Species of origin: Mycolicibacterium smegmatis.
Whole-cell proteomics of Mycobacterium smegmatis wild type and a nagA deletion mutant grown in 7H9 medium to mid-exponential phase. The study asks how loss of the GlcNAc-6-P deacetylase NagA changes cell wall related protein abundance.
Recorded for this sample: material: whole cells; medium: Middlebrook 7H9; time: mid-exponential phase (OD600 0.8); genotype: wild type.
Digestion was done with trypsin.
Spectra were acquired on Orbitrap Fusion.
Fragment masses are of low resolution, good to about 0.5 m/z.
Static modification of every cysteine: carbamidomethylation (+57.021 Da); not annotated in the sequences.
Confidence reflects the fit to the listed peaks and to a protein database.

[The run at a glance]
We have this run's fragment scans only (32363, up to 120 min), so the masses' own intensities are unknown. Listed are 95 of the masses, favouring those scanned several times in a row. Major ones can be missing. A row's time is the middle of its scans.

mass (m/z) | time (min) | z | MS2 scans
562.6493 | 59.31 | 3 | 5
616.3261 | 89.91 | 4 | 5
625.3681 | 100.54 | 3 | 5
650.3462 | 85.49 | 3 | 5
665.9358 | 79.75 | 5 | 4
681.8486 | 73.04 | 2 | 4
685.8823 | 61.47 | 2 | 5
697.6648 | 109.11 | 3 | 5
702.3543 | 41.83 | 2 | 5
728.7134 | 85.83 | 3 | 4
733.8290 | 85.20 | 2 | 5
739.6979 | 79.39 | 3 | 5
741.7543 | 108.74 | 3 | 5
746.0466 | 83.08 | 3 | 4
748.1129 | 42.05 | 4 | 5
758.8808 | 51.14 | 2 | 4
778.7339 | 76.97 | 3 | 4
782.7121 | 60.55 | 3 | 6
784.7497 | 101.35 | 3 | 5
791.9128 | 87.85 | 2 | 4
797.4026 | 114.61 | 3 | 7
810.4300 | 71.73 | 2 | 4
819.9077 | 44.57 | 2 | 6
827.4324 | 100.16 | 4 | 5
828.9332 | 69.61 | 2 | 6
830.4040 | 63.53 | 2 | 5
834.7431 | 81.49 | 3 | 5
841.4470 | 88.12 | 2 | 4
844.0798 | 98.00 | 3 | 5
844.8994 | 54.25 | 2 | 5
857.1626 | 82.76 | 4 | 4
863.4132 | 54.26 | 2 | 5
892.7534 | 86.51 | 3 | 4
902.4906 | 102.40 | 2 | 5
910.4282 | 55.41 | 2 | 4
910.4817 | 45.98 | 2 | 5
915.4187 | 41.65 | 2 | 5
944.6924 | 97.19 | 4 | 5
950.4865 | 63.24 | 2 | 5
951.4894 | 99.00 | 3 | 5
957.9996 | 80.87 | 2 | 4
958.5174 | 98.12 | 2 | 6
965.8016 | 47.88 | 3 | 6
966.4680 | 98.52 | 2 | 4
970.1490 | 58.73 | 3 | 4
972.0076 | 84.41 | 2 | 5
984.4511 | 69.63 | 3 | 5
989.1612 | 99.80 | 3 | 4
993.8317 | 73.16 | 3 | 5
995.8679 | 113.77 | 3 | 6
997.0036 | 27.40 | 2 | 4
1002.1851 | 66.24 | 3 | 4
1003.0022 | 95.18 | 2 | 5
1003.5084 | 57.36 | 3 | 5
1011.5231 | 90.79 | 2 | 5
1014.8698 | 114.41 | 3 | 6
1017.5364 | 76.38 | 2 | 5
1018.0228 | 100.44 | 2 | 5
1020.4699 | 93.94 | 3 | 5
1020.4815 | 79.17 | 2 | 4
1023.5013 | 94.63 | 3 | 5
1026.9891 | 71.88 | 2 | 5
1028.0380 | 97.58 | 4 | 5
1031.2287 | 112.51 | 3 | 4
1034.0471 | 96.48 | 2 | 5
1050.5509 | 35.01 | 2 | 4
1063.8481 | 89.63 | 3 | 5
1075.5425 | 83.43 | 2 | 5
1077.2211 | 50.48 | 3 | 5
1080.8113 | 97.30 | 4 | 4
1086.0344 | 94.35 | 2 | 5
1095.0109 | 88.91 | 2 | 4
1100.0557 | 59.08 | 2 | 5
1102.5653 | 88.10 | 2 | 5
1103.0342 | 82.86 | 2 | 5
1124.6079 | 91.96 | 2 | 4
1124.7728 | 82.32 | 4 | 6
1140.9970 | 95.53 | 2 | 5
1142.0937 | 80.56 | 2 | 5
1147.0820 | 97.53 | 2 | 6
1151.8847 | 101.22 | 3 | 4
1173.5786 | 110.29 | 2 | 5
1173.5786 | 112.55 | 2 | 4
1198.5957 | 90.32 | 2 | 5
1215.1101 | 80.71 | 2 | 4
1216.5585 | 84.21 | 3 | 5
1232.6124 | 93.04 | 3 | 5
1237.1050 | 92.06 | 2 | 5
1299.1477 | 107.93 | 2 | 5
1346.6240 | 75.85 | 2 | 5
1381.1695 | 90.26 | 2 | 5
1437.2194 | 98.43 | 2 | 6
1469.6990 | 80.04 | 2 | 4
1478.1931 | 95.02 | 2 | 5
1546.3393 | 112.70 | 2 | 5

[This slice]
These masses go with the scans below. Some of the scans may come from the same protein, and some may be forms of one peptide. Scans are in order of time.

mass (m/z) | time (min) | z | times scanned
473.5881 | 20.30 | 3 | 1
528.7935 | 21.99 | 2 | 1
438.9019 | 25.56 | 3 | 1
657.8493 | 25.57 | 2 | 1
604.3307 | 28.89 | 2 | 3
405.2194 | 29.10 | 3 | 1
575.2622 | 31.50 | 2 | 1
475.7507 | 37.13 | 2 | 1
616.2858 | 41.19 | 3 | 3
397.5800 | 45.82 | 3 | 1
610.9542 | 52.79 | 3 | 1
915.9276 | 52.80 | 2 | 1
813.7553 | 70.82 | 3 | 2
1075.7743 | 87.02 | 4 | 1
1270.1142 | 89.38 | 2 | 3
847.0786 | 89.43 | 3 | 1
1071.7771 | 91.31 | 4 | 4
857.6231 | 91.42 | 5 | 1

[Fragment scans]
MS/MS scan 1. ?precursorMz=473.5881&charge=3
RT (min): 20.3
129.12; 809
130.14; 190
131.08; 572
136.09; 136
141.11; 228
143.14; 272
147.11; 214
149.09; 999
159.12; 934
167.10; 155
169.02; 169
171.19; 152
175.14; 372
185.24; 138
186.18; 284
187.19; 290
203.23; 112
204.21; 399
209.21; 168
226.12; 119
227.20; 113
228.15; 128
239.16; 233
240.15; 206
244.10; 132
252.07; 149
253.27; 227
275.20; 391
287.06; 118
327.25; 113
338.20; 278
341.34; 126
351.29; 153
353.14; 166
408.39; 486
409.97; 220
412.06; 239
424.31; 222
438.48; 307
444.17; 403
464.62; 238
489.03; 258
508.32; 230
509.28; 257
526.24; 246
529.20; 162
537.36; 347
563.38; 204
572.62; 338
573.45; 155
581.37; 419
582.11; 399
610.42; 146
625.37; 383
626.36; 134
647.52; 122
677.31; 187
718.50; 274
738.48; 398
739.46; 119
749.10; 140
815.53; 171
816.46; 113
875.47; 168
Peak labels: 159.12 b2, 129.12 y1-H2O, 131.08 a2, 581.37 y11 2+, 204.21 y2, 738.48 y7, 275.20 y3, 625.37 y6, 438.48 y8 2+, 186.18 y2-H2O, 489.03 y9 2+, 509.28 y5-NH3, 526.24 y5, 508.32 y5-H2O, 141.11 b2-H2O, 147.11 y1, 875.47 y8, 626.36 y6 iso1, 341.34 b7 2+, 739.46 y7 iso1
Call: ASVANTHIVNHAGK (confidence 0.99)

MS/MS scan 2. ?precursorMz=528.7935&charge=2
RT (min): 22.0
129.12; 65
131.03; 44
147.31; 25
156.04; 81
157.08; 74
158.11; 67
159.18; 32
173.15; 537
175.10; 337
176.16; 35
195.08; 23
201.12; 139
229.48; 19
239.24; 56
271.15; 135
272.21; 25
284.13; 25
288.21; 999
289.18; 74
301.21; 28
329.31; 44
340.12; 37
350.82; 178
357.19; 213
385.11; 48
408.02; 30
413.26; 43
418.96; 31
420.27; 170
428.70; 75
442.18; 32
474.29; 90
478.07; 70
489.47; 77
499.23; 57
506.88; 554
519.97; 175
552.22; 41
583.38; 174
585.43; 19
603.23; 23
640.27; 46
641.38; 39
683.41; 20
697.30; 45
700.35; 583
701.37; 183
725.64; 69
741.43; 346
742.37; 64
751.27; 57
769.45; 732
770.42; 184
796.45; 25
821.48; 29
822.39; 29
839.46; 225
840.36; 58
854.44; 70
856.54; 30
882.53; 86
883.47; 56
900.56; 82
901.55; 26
Peak labels: 288.21 y2, 769.45 b7, 700.35 y6, 173.15 a2, 741.43 a7, 175.10 y1, 839.46 y7-NH3, 357.19 b3, 770.42 b7 iso1, 701.37 y6 iso1, 350.82 y6 2+, 519.97 parent-H2O 2+, 583.38 b5, 201.12 b2, 271.15 y2-NH3, 474.29 y4, 882.53 b8, 428.70 y7 2+, 854.44 a8, 840.36 y7-NH3 iso1, 883.47 b8 iso1, 640.27 b6, 329.31 a3, 340.12 b3-NH3, 856.54 y7, 603.23 y5, 683.41 y6-NH3, 585.43 y5-H2O
Call: TVRPEGELR (confidence 0.99)

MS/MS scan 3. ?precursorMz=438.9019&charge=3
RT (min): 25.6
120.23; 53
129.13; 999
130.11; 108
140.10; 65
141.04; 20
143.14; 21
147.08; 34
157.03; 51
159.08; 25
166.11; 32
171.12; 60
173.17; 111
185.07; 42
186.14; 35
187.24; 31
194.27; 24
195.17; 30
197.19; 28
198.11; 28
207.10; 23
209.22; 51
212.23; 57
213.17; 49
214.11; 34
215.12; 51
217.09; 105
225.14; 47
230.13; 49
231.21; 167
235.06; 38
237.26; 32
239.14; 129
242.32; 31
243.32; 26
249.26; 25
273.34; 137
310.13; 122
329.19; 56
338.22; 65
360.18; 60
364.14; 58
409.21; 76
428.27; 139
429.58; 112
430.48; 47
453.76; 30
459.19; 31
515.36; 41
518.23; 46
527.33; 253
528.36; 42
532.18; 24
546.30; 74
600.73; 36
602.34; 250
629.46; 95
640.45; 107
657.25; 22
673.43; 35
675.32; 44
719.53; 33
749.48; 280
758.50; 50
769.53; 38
Peak labels: 527.33 y5, 428.27 y4, 310.13 b3, 173.17 y2 or b2, 640.45 y6, 409.21 b4, 546.30 b5, 338.22 b6 2+, 329.19 y3, 675.32 b6, 528.36 y5 iso1, 769.53 y7, 453.76 y8 2+
Call: DGHVHEIVVRPG (confidence 0.99)

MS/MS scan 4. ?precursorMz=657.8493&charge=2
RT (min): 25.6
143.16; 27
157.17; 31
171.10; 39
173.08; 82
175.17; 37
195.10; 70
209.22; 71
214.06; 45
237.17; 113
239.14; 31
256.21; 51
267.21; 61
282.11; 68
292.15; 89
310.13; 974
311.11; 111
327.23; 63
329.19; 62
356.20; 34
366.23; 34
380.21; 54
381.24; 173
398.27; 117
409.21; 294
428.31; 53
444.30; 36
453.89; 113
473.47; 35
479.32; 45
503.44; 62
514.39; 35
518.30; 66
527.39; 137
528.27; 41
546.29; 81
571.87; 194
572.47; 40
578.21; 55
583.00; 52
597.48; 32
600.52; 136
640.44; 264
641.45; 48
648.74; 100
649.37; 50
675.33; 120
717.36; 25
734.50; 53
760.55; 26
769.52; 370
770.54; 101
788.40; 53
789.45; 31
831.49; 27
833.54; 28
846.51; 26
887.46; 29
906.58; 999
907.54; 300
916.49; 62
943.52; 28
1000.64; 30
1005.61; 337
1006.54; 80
The same neutral mass as scan 3, at another charge and at about the same time. Recurring here: scan 3's b5, b6, y3, y4, y5, y6, y7 and y8 2+.
Peak labels: 906.58 y8, 310.13 b3, 769.52 y7, 1005.61 y9, 907.54 y8 iso1, 409.21 b4, 640.44 y6, 571.87 y10 2+ or b10 2+, 381.24 a4, 527.39 y5, 600.52 y11 2+, 675.33 b6, 453.89 y8 2+, 770.54 y7 iso1, 648.74 parent-H2O 2+, 292.15 b3-H2O, 173.08 y2 or b2, 546.29 b5, 1006.54 y9 iso1, 282.11 a3, 518.30 a5, 503.44 y9 2+, 329.19 y3, 428.31 y4, 788.40 b7, 641.45 y6 iso1, 789.45 b7 iso1, 887.46 b8
Call: DGHVHEIVVRPG (confidence 0.99)

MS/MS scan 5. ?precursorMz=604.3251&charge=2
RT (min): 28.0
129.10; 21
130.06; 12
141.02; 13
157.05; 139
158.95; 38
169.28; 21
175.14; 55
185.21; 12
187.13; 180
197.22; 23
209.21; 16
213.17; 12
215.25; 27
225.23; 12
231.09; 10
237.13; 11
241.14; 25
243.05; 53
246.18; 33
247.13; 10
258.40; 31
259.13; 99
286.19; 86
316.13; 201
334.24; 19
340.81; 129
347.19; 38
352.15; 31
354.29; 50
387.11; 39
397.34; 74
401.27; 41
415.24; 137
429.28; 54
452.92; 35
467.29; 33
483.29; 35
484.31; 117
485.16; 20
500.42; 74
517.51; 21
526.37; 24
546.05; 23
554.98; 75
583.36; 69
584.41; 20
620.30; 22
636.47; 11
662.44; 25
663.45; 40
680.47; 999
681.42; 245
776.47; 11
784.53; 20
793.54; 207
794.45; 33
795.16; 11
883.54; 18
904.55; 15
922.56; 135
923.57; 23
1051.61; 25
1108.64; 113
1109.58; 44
Peak labels: 680.47 y6, 681.42 y6 iso1, 793.54 y7, 157.05 b2, 415.24 b4, 922.56 y8, 340.81 y6 2+, 484.31 y4, 1108.64 y10, 286.19 b3, 554.98 y10 2+, 583.36 y5, 175.14 y1, 1109.58 y10 iso1, 663.45 y6-NH3, 347.19 y3, 794.45 y7 iso1, 246.18 y2, 467.29 y4-NH3, 1051.61 y9, 662.44 y6-H2O, 526.37 y9 2+, 923.57 y8 iso1, 129.10 a2, 485.16 y4 iso1, 584.41 y5 iso1, 904.55 y8-H2O
Call: VGEELPVHTAR (confidence 0.99)

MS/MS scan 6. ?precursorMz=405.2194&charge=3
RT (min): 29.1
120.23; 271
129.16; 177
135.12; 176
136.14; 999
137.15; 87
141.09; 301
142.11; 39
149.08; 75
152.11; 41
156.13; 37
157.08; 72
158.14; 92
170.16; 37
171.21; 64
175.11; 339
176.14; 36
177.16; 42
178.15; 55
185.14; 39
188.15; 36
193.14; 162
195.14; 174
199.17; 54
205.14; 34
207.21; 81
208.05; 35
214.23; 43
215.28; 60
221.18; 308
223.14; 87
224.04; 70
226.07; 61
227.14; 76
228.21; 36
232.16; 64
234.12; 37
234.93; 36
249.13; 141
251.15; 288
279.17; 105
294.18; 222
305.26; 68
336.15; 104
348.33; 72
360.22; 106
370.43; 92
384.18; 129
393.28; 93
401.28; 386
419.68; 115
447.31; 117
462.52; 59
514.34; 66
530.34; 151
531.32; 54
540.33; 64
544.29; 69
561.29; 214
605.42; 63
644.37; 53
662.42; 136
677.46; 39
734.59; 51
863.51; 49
Peak labels: 175.11 y1, 120.23 Imm-F, 294.18 b3, 561.29 y6, 195.14 b2, 384.18 b7 2+, 447.31 y5, 360.22 y4, 393.28 b4, 158.14 y1-NH3, 544.29 y6-NH3, 232.16 y2, 540.33 b5, 177.16 b2-H2O, 152.11 y3 2+
Call: GHVVFINSGAGR (confidence 0.99)

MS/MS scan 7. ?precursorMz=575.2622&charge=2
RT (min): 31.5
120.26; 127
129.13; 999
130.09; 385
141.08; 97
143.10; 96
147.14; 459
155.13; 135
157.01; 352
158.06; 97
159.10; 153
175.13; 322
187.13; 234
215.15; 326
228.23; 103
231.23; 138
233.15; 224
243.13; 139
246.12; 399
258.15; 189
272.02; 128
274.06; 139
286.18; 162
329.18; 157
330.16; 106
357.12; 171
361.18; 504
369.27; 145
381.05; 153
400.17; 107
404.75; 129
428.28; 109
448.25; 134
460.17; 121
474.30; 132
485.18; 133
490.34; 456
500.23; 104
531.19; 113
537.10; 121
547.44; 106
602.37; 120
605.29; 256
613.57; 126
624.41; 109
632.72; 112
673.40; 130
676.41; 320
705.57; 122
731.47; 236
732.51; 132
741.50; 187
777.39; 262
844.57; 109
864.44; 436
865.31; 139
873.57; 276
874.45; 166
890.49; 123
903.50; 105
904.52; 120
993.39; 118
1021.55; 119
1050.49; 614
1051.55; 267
Peak labels: 129.13 a2, 1050.49 y9, 361.18 y2, 490.34 y3, 864.44 y7, 157.01 b2, 175.13 y1, 676.41 y5, 1051.55 y9 iso1, 777.39 y6, 605.29 y4, 258.15 a3, 286.18 b3, 159.10 Imm-W, 865.31 y7 iso1, 474.30 b5, 993.39 y8
Call: VGESTADEWR (confidence 0.99)

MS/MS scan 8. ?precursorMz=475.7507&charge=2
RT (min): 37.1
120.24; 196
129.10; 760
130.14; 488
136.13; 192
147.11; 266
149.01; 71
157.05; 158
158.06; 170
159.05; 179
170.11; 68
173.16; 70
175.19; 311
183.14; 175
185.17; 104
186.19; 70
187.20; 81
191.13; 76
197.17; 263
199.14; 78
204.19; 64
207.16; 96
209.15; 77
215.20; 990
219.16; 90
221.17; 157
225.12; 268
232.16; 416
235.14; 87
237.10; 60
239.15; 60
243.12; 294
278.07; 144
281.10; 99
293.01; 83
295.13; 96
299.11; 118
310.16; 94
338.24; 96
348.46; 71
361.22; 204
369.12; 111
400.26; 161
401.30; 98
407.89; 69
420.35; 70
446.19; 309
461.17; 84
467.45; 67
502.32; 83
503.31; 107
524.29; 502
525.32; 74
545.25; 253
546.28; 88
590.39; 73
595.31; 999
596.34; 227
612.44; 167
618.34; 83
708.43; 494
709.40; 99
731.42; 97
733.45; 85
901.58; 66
Peak labels: 595.31 y5, 215.20 a2, 524.29 y4, 708.43 y6, 232.16 y2, 175.19 y1, 243.12 b2, 225.12 b2-H2O, 596.34 y5 iso1, 361.22 y3, 136.13 Imm-Y, 157.05 y1-H2O, 709.40 y6 iso1, 338.24 b3-H2O, 525.32 y4 iso1, 590.39 b5
Call: ELIAYEGR (confidence 0.99)

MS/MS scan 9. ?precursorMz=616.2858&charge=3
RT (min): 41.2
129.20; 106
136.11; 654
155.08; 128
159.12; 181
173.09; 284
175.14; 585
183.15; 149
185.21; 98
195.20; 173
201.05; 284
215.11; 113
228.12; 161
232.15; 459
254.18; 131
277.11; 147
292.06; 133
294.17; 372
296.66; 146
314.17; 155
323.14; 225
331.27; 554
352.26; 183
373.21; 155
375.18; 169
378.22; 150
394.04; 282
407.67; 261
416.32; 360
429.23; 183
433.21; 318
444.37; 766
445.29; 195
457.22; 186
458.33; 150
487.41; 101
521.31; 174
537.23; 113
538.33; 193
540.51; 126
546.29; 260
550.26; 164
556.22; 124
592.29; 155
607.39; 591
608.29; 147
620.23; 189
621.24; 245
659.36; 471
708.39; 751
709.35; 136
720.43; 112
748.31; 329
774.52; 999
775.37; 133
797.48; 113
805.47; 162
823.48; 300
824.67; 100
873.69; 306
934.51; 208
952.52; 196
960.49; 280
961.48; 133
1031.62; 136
Peak labels: 444.37 y4, 708.39 y6, 136.11 Imm-Y, 607.39 y5, 175.14 y1, 331.27 y3, 232.15 y2, 294.17 b3, 748.31 b6, 823.48 y7, 621.24 b10 2+, 934.51 y8-H2O, 952.52 y8, 445.29 y4 iso1, 620.23 b5, 457.22 b4, 429.23 a4, 550.26 y9 2+, 805.47 y7-H2O, 314.17 y3-NH3, 592.29 a5, 608.29 y5 iso1, 709.35 y6 iso1, 215.11 y2-NH3, 129.20 a2, 824.67 y7 iso1
Call: VGHYYQM[+15.9949]EDTYLVGR (confidence 0.99)

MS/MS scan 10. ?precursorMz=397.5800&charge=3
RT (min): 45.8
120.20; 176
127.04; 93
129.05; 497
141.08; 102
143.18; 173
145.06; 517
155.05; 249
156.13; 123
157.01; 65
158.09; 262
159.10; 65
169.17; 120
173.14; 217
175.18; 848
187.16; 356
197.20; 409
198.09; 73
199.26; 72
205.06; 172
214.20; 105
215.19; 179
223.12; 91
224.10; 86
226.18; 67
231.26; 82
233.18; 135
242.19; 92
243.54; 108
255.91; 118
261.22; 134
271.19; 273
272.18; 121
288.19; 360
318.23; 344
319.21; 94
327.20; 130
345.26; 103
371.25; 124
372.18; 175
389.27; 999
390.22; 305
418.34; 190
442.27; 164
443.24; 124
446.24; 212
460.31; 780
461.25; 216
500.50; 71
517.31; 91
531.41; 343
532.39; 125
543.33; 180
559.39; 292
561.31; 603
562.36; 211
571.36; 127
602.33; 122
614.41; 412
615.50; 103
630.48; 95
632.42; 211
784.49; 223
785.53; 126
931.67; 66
Peak labels: 389.27 y3 or b3, 175.18 y1, 460.31 y4, 561.31 y5, 288.19 y2, 559.39 b5, 271.19 y2-NH3 or b5-H2O 2+, 158.09 y1-NH3, 784.49 b8-H2O or y8-H2O, 461.25 y4 iso1, 446.24 b4, 562.36 y5 iso1, 632.42 y6, 418.34 a4, 120.20 Imm-F, 372.18 b3-NH3 or y3-NH3, 442.27 y4-H2O, 371.25 b3-H2O or y3-H2O, 214.20 a2, 630.48 b6, 242.19 b2, 931.67 y9-H2O
Call: KIFGLATATIR (confidence 0.99)

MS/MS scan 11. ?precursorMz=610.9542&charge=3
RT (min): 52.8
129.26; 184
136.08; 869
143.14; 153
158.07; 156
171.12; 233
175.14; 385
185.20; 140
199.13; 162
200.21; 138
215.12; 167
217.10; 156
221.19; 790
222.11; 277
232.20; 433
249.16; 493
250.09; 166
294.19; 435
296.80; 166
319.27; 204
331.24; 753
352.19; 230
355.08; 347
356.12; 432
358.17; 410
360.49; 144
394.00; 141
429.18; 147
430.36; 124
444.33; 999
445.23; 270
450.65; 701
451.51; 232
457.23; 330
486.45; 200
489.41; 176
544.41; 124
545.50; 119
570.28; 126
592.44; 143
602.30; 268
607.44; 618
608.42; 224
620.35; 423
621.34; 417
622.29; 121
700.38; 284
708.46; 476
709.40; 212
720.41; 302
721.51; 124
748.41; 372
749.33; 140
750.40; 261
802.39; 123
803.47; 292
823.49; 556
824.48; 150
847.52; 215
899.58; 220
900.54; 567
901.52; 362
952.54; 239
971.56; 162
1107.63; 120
Against scan 9, the neutral mass is about 15.99 Da lighter. Shared peaks include that scan's y1, y2, y3, y4, y5, y6, y7 and y8.
Peak labels: 444.33 y4, 136.08 Imm-Y, 331.24 y3, 607.44 y5, 823.49 y7, 708.46 y6, 294.19 b3, 232.20 y2, 620.35 b5, 175.14 y1, 748.41 b6, 457.23 b4, 445.23 y4 iso1, 602.30 b5-H2O, 952.54 y8, 608.42 y5 iso1, 709.40 y6 iso1, 215.12 y2-NH3, 824.48 y7 iso1, 749.33 b6 iso1
Call: VGHYYQMEDTYLVGR (confidence 0.99)

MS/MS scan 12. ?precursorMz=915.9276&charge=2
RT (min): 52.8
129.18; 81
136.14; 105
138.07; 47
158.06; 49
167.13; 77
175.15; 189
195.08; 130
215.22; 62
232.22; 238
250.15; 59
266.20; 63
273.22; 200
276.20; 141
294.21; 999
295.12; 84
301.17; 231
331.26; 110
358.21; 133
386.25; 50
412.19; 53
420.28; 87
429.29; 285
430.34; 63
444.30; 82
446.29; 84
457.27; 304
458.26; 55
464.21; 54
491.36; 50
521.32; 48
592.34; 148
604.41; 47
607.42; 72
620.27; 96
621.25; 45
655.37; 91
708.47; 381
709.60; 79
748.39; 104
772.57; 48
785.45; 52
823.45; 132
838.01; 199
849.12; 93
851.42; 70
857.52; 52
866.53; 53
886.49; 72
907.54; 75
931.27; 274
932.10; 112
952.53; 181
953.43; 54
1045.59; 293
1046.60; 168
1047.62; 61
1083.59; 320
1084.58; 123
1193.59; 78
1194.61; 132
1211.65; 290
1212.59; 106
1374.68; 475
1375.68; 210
Same neutral mass as scan 11, in a different charge state and at about the same time. The peaks in common include scan 11's y1, y2, y3, y4, y5, y6, y7 and y8.
Peak labels: 294.21 b3, 1374.68 y11, 708.47 y6, 1083.59 y9, 457.27 b4, 1211.65 y10, 429.29 a4, 232.22 y2, 1375.68 y11 iso1, 838.01 y13 2+, 175.15 y1, 952.53 y8, 592.34 a5, 276.20 b3-H2O, 1194.61 y10-NH3, 823.45 y7, 1084.58 y9 iso1, 331.26 y3, 1212.59 y10 iso1, 136.14 Imm-Y, 748.39 b6, 620.27 b5, 444.30 y4, 129.18 a2, 709.60 y6 iso1, 1193.59 y10-H2O, 607.42 y5, 851.42 a7, 266.20 a3, 215.22 y2-NH3, 458.26 b4 iso1, 953.43 y8 iso1, 866.53 y14 2+, 412.19 y7 2+, 857.52 y14-H2O 2+, 158.06 y1-NH3, 621.25 b5 iso1
Call: VGHYYQMEDTYLVGR (confidence 0.99)

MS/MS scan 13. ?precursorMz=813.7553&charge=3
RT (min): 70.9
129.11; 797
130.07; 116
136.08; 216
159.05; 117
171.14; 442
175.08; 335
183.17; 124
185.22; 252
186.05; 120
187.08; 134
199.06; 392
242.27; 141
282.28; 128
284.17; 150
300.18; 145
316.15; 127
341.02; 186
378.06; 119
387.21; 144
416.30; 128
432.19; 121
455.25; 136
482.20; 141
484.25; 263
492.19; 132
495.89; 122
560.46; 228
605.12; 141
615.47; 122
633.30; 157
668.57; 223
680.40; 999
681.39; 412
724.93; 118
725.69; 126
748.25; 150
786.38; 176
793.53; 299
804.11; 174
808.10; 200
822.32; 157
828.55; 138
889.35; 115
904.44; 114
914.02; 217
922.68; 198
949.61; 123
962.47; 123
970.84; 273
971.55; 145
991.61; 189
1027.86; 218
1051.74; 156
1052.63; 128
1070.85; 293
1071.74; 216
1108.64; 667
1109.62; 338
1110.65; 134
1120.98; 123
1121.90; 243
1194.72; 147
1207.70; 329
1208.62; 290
Compared with scan 5, this peptide measures about 1231.61 Da heavier. The peaks in common include that scan's y1, y4, y6, y6 2+, y7, y8, y9 and y10.
Peak labels: 680.40 y6, 1108.64 y10, 171.14 a2, 681.39 y6 iso1, 199.06 b2, 1109.62 y10 iso1, 175.08 y1, 1207.70 y11, 793.53 y7, 1070.85 y19 2+, 1208.62 y11 iso1, 970.84 y17 2+, 484.25 y4, 560.46 y15 3+, 668.57 y12 2+, 808.10 parent-H2O 3+, 922.68 y8, 991.61 b9, 341.02 y6 2+, 1051.74 y9, 300.18 b3, 387.21 b4, 282.28 b3-H2O, 1052.63 y9 iso1, 724.93 y13 2+
Call: TPTSLNFDDLKVGEELPVHTAR (confidence 0.99)

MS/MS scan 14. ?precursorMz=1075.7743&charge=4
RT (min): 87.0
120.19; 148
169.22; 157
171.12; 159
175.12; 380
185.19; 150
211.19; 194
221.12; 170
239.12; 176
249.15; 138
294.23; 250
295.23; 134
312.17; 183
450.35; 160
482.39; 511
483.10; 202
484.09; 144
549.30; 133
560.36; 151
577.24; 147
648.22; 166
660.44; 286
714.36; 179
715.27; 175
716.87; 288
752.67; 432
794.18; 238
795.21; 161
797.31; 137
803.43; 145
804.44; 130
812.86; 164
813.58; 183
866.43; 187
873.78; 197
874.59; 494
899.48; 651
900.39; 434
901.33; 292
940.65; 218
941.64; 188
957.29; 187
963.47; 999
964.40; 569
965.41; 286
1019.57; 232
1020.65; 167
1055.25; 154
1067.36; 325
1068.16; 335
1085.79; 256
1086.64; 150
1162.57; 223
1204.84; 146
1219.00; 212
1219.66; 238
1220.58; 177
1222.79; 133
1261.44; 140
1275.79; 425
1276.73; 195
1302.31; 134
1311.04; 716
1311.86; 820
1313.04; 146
Peak labels: 963.47 y8, 1311.04 b25 2+, 899.48 y26 3+, 964.40 y8 iso1, 482.39 y8 2+, 752.67 b13 2+, 175.12 y1, 716.87 b12 2+, 660.44 b11 2+, 1019.57 b9, 866.43 y7, 714.36 b6, 1020.65 b9 iso1, 648.22 y5, 171.12 b2, 560.36 b5-NH3 or y4-NH3, 120.19 Imm-F, 577.24 y4 or b5, 1222.79 y11, 549.30 a5
Call: AVQDYHPAHWNLATAADLGHPGLIAPLTFTSAPAM[+15.9949]ACNQR (confidence 0.90)

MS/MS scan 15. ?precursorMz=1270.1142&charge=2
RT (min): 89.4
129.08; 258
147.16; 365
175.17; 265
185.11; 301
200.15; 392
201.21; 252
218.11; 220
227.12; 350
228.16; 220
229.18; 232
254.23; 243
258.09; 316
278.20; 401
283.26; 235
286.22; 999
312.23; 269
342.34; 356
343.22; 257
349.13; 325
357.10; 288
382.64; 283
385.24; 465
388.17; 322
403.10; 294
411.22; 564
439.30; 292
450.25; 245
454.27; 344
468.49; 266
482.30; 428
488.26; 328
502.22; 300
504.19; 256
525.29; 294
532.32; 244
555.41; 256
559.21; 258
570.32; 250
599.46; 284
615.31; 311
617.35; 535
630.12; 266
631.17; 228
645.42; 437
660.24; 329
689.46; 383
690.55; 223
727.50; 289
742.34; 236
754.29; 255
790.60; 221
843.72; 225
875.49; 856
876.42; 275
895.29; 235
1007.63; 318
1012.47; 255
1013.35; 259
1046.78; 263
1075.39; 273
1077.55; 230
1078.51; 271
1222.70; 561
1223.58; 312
Peak labels: 286.22 b3, 875.49 y7, 1222.70 y10, 385.24 b4, 645.42 b6-NH3, 482.30 b5-NH3, 200.15 y2-H2O, 689.46 y6, 147.16 y1, 258.09 a3, 1223.58 y10 iso1, 876.42 y7 iso1, 129.08 y1-H2O, 1012.47 y8, 690.55 y6 iso1, 790.60 y14 2+ or b8, 218.11 y2
Call: GDLVNYAGVAGDANPLHWDENIAK (confidence 0.90)

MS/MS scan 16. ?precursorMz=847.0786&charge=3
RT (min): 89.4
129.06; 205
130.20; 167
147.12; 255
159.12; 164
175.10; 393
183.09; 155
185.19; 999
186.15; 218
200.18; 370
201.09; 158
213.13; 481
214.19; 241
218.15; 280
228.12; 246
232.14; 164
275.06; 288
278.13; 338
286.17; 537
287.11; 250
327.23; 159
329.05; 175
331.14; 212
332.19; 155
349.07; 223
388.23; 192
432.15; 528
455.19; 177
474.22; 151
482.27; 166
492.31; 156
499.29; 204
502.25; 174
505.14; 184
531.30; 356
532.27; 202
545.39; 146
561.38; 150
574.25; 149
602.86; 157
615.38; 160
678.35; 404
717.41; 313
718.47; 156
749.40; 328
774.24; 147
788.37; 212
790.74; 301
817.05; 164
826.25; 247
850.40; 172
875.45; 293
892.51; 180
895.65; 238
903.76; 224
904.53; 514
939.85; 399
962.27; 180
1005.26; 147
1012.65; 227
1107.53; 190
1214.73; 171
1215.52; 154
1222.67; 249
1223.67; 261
The same neutral mass as scan 15, in a different charge state and at about the same time. The peaks in common include that scan's b3, y1, y2, y7 and y10.
Peak labels: 286.17 b3, 939.85 y18 2+, 200.18 y2-H2O, 790.74 y14 2+, 875.45 y7, 218.15 y2, 147.12 y1, 1222.67 y10, 826.25 y15 2+, 1012.65 y8 or y19-NH3 2+, 331.14 y3, 499.29 b5, 1107.53 y9-H2O, 482.27 b5-NH3, 817.05 y15-H2O 2+, 159.12 Imm-W, 574.25 y5
Call: GDLVNYAGVAGDANPLHWDENIAK (confidence 0.99)

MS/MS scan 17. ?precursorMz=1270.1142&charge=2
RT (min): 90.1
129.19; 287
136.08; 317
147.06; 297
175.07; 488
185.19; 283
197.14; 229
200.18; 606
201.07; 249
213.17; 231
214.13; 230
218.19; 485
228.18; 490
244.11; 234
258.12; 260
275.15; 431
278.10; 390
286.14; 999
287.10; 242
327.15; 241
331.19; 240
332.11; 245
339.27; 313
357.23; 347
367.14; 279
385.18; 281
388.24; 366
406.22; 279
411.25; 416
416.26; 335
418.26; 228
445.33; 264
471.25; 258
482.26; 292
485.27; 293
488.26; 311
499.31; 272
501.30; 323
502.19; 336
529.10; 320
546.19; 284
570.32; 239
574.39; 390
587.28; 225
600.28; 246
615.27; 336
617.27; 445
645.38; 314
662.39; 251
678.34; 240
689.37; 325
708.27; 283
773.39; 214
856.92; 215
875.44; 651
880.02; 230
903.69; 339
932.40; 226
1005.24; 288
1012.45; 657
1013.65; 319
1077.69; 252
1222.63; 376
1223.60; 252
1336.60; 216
The same precursor as scan 15. The peaks in common include scan 15's b3, b4, y1, y2, y6, y7, y8 and y10.
Peak labels: 286.14 b3, 1012.45 y8, 875.44 y7, 200.18 y2-H2O, 218.19 y2, 574.39 y5, 1222.63 y10, 357.23 a4, 689.37 y6, 1013.65 y8 iso1, 136.08 Imm-Y, 645.38 b6-NH3, 147.06 y1, 482.26 b5-NH3, 129.19 y1-H2O, 385.18 b4, 367.14 b4-H2O, 499.31 b5, 445.33 y4, 258.12 a3, 471.25 a5, 1223.60 y10 iso1, 662.39 b6, 331.19 y3, 932.40 a10, 1336.60 y11, 773.39 b8-NH3
Call: GDLVNYAGVAGDANPLHWDENIAK (confidence 0.99)

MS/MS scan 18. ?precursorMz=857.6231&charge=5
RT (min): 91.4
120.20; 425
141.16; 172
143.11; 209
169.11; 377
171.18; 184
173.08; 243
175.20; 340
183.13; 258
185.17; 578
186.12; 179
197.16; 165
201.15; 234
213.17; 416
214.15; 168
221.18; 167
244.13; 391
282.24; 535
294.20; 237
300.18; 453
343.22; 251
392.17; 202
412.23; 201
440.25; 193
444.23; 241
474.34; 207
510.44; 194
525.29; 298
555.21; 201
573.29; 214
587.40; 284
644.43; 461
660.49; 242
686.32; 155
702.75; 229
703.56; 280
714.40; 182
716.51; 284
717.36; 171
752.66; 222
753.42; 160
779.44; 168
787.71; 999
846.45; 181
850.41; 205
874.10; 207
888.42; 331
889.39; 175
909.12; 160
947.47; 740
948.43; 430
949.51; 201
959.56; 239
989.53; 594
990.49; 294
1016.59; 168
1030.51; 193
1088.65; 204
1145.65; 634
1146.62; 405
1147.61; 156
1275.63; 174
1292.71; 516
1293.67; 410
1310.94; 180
Relative to scan 14, the neutral mass is about 15.99 Da lighter. The peaks in common include scan 14's b2, b6, b11 2+, b13 2+, b25 2+ and y1. Shifted by that mass, divided by the ion's charge: that scan's y7 to 850.41, y8 to 947.47, y8 2+ to 474.34.
Peak labels: 947.47 y8, 1145.65 b33 3+, 989.53 y29 3+, 282.24 b3-NH3, 948.43 y8 iso1, 120.20 Imm-F, 175.20 y1, 660.49 b11 2+, 752.66 b13 2+, 143.11 a2, 474.34 y8 2+, 850.41 y7, 510.44 b9 2+, 171.18 b2, 714.40 b6, 1310.94 b25 2+, 1275.63 b24 2+, 1016.59 b19 2+, 779.44 y6, 686.32 a6
Call: AVQDYHPAHWNLATAADLGHPGLIAPLTFTSAPAMACNQR (confidence 0.90)

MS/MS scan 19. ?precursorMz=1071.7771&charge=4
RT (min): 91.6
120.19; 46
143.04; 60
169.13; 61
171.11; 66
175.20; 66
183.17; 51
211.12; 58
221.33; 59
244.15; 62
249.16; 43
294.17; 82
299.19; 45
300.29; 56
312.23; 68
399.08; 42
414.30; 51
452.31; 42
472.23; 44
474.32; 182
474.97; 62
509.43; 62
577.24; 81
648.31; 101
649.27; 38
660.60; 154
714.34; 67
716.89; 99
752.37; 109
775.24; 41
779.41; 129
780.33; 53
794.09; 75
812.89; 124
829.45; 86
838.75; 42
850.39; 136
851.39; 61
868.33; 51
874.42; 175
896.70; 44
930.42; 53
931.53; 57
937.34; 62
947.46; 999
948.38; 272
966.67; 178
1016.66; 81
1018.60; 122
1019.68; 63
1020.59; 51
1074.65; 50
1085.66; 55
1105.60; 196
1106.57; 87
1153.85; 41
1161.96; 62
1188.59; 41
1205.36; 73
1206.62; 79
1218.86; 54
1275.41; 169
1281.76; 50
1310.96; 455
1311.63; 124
Same neutral mass as scan 18, at another charge and at about the same time. Shared peaks include scan 18's b19 2+, b24 2+, b25 2+, y1, y6, y7, y8 and y8 2+.
Peak labels: 947.46 y8, 1310.96 b25 2+, 948.38 y8 iso1, 1105.60 y10, 474.32 y8 2+, 1275.41 b24 2+, 660.60 b11 2+, 850.39 y7, 779.41 y6, 812.89 b23 3+, 1018.60 y9, 752.37 b13 2+, 648.31 y5, 716.89 b12 2+, 1106.57 y10 iso1, 829.45 b15-H2O 2+, 577.24 y4, 1016.66 b19 2+, 1206.62 y11, 714.34 b6, 175.20 y1, 171.11 b2, 1019.68 y9 iso1, 851.39 y7 iso1, 931.53 b17 2+, 1218.86 b23 2+, 780.33 y6 iso1, 930.42 y8-NH3, 414.30 b4, 120.19 Imm-F, 299.19 b3, 649.27 y5 iso1
Call: AVQDYHPAHWNLATAADLGHPGLIAPLTFTSAPAMACNQR (confidence 0.99)

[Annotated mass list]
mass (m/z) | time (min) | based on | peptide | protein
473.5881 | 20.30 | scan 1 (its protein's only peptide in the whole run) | ASVANTHIVNHAGK | Dioxygenase (I7FMG4) (rests on one peptide)
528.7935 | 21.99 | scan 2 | TVRPEGELR | MaoC-like dehydratase (I7FVN2)
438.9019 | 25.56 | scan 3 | DGHVHEIVVRPG | Short-chain dehydrogenase/reductase SDR (I7GGS2)
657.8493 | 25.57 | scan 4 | DGHVHEIVVRPG | Short-chain dehydrogenase/reductase SDR (I7GGS2)
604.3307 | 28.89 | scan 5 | VGEELPVHTAR | MaoC-like dehydratase (I7FVN2)
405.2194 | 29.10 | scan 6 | GHVVFINSGAGR | Short-chain dehydrogenase/reductase SDR (I7GGS2)
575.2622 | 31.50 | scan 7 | VGESTADEWR | Short-chain dehydrogenase/reductase SDR (I7GGS2)
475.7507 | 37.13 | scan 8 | ELIAYEGR | Short-chain dehydrogenase/reductase SDR (I7GGS2)
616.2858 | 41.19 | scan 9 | VGHYYQM[+15.9949]EDTYLVGR | MaoC-like dehydratase (I7FVN2)
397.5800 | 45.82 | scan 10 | KIFGLATATIR | MaoC-like dehydratase (I7FVN2)
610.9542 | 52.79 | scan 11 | VGHYYQMEDTYLVGR | MaoC-like dehydratase (I7FVN2)
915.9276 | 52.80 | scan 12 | VGHYYQMEDTYLVGR | MaoC-like dehydratase (I7FVN2)
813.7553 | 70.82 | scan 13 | TPTSLNFDDLKVGEELPVHTAR | MaoC-like dehydratase (I7FVN2)
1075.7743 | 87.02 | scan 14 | AVQDYHPAHWNLATAADLGHPGLIAPLTFTSAPAM[+15.9949]ACNQR | MaoC-like dehydratase (I7FVN2)
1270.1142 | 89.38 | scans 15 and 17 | GDLVNYAGVAGDANPLHWDENIAK | MaoC-like dehydratase (I7FVN2)
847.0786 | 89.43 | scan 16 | GDLVNYAGVAGDANPLHWDENIAK | MaoC-like dehydratase (I7FVN2)
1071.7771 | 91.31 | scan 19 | AVQDYHPAHWNLATAADLGHPGLIAPLTFTSAPAMACNQR | MaoC-like dehydratase (I7FVN2)
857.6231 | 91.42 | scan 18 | AVQDYHPAHWNLATAADLGHPGLIAPLTFTSAPAMACNQR | MaoC-like dehydratase (I7FVN2)

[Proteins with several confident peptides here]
- Scans 2, 5, 9, 10, 11, 12, 13, 14, 15, 16, 17, 18 and 19: 7 peptides of MaoC-like dehydratase (MSMEI_6572, I7FVN2). These scans cover residues 14-28, 37-76, 185-193, 202-223, 227-250 and 330-340 of its 342 residues.
- Scans 3, 4, 6, 7 and 8: 4 peptides of Short-chain dehydrogenase/reductase SDR (MSMEI_6728, I7GGS2). These scans cover residues 84-93, 119-130, 177-184 and 210-221 of its 221 residues.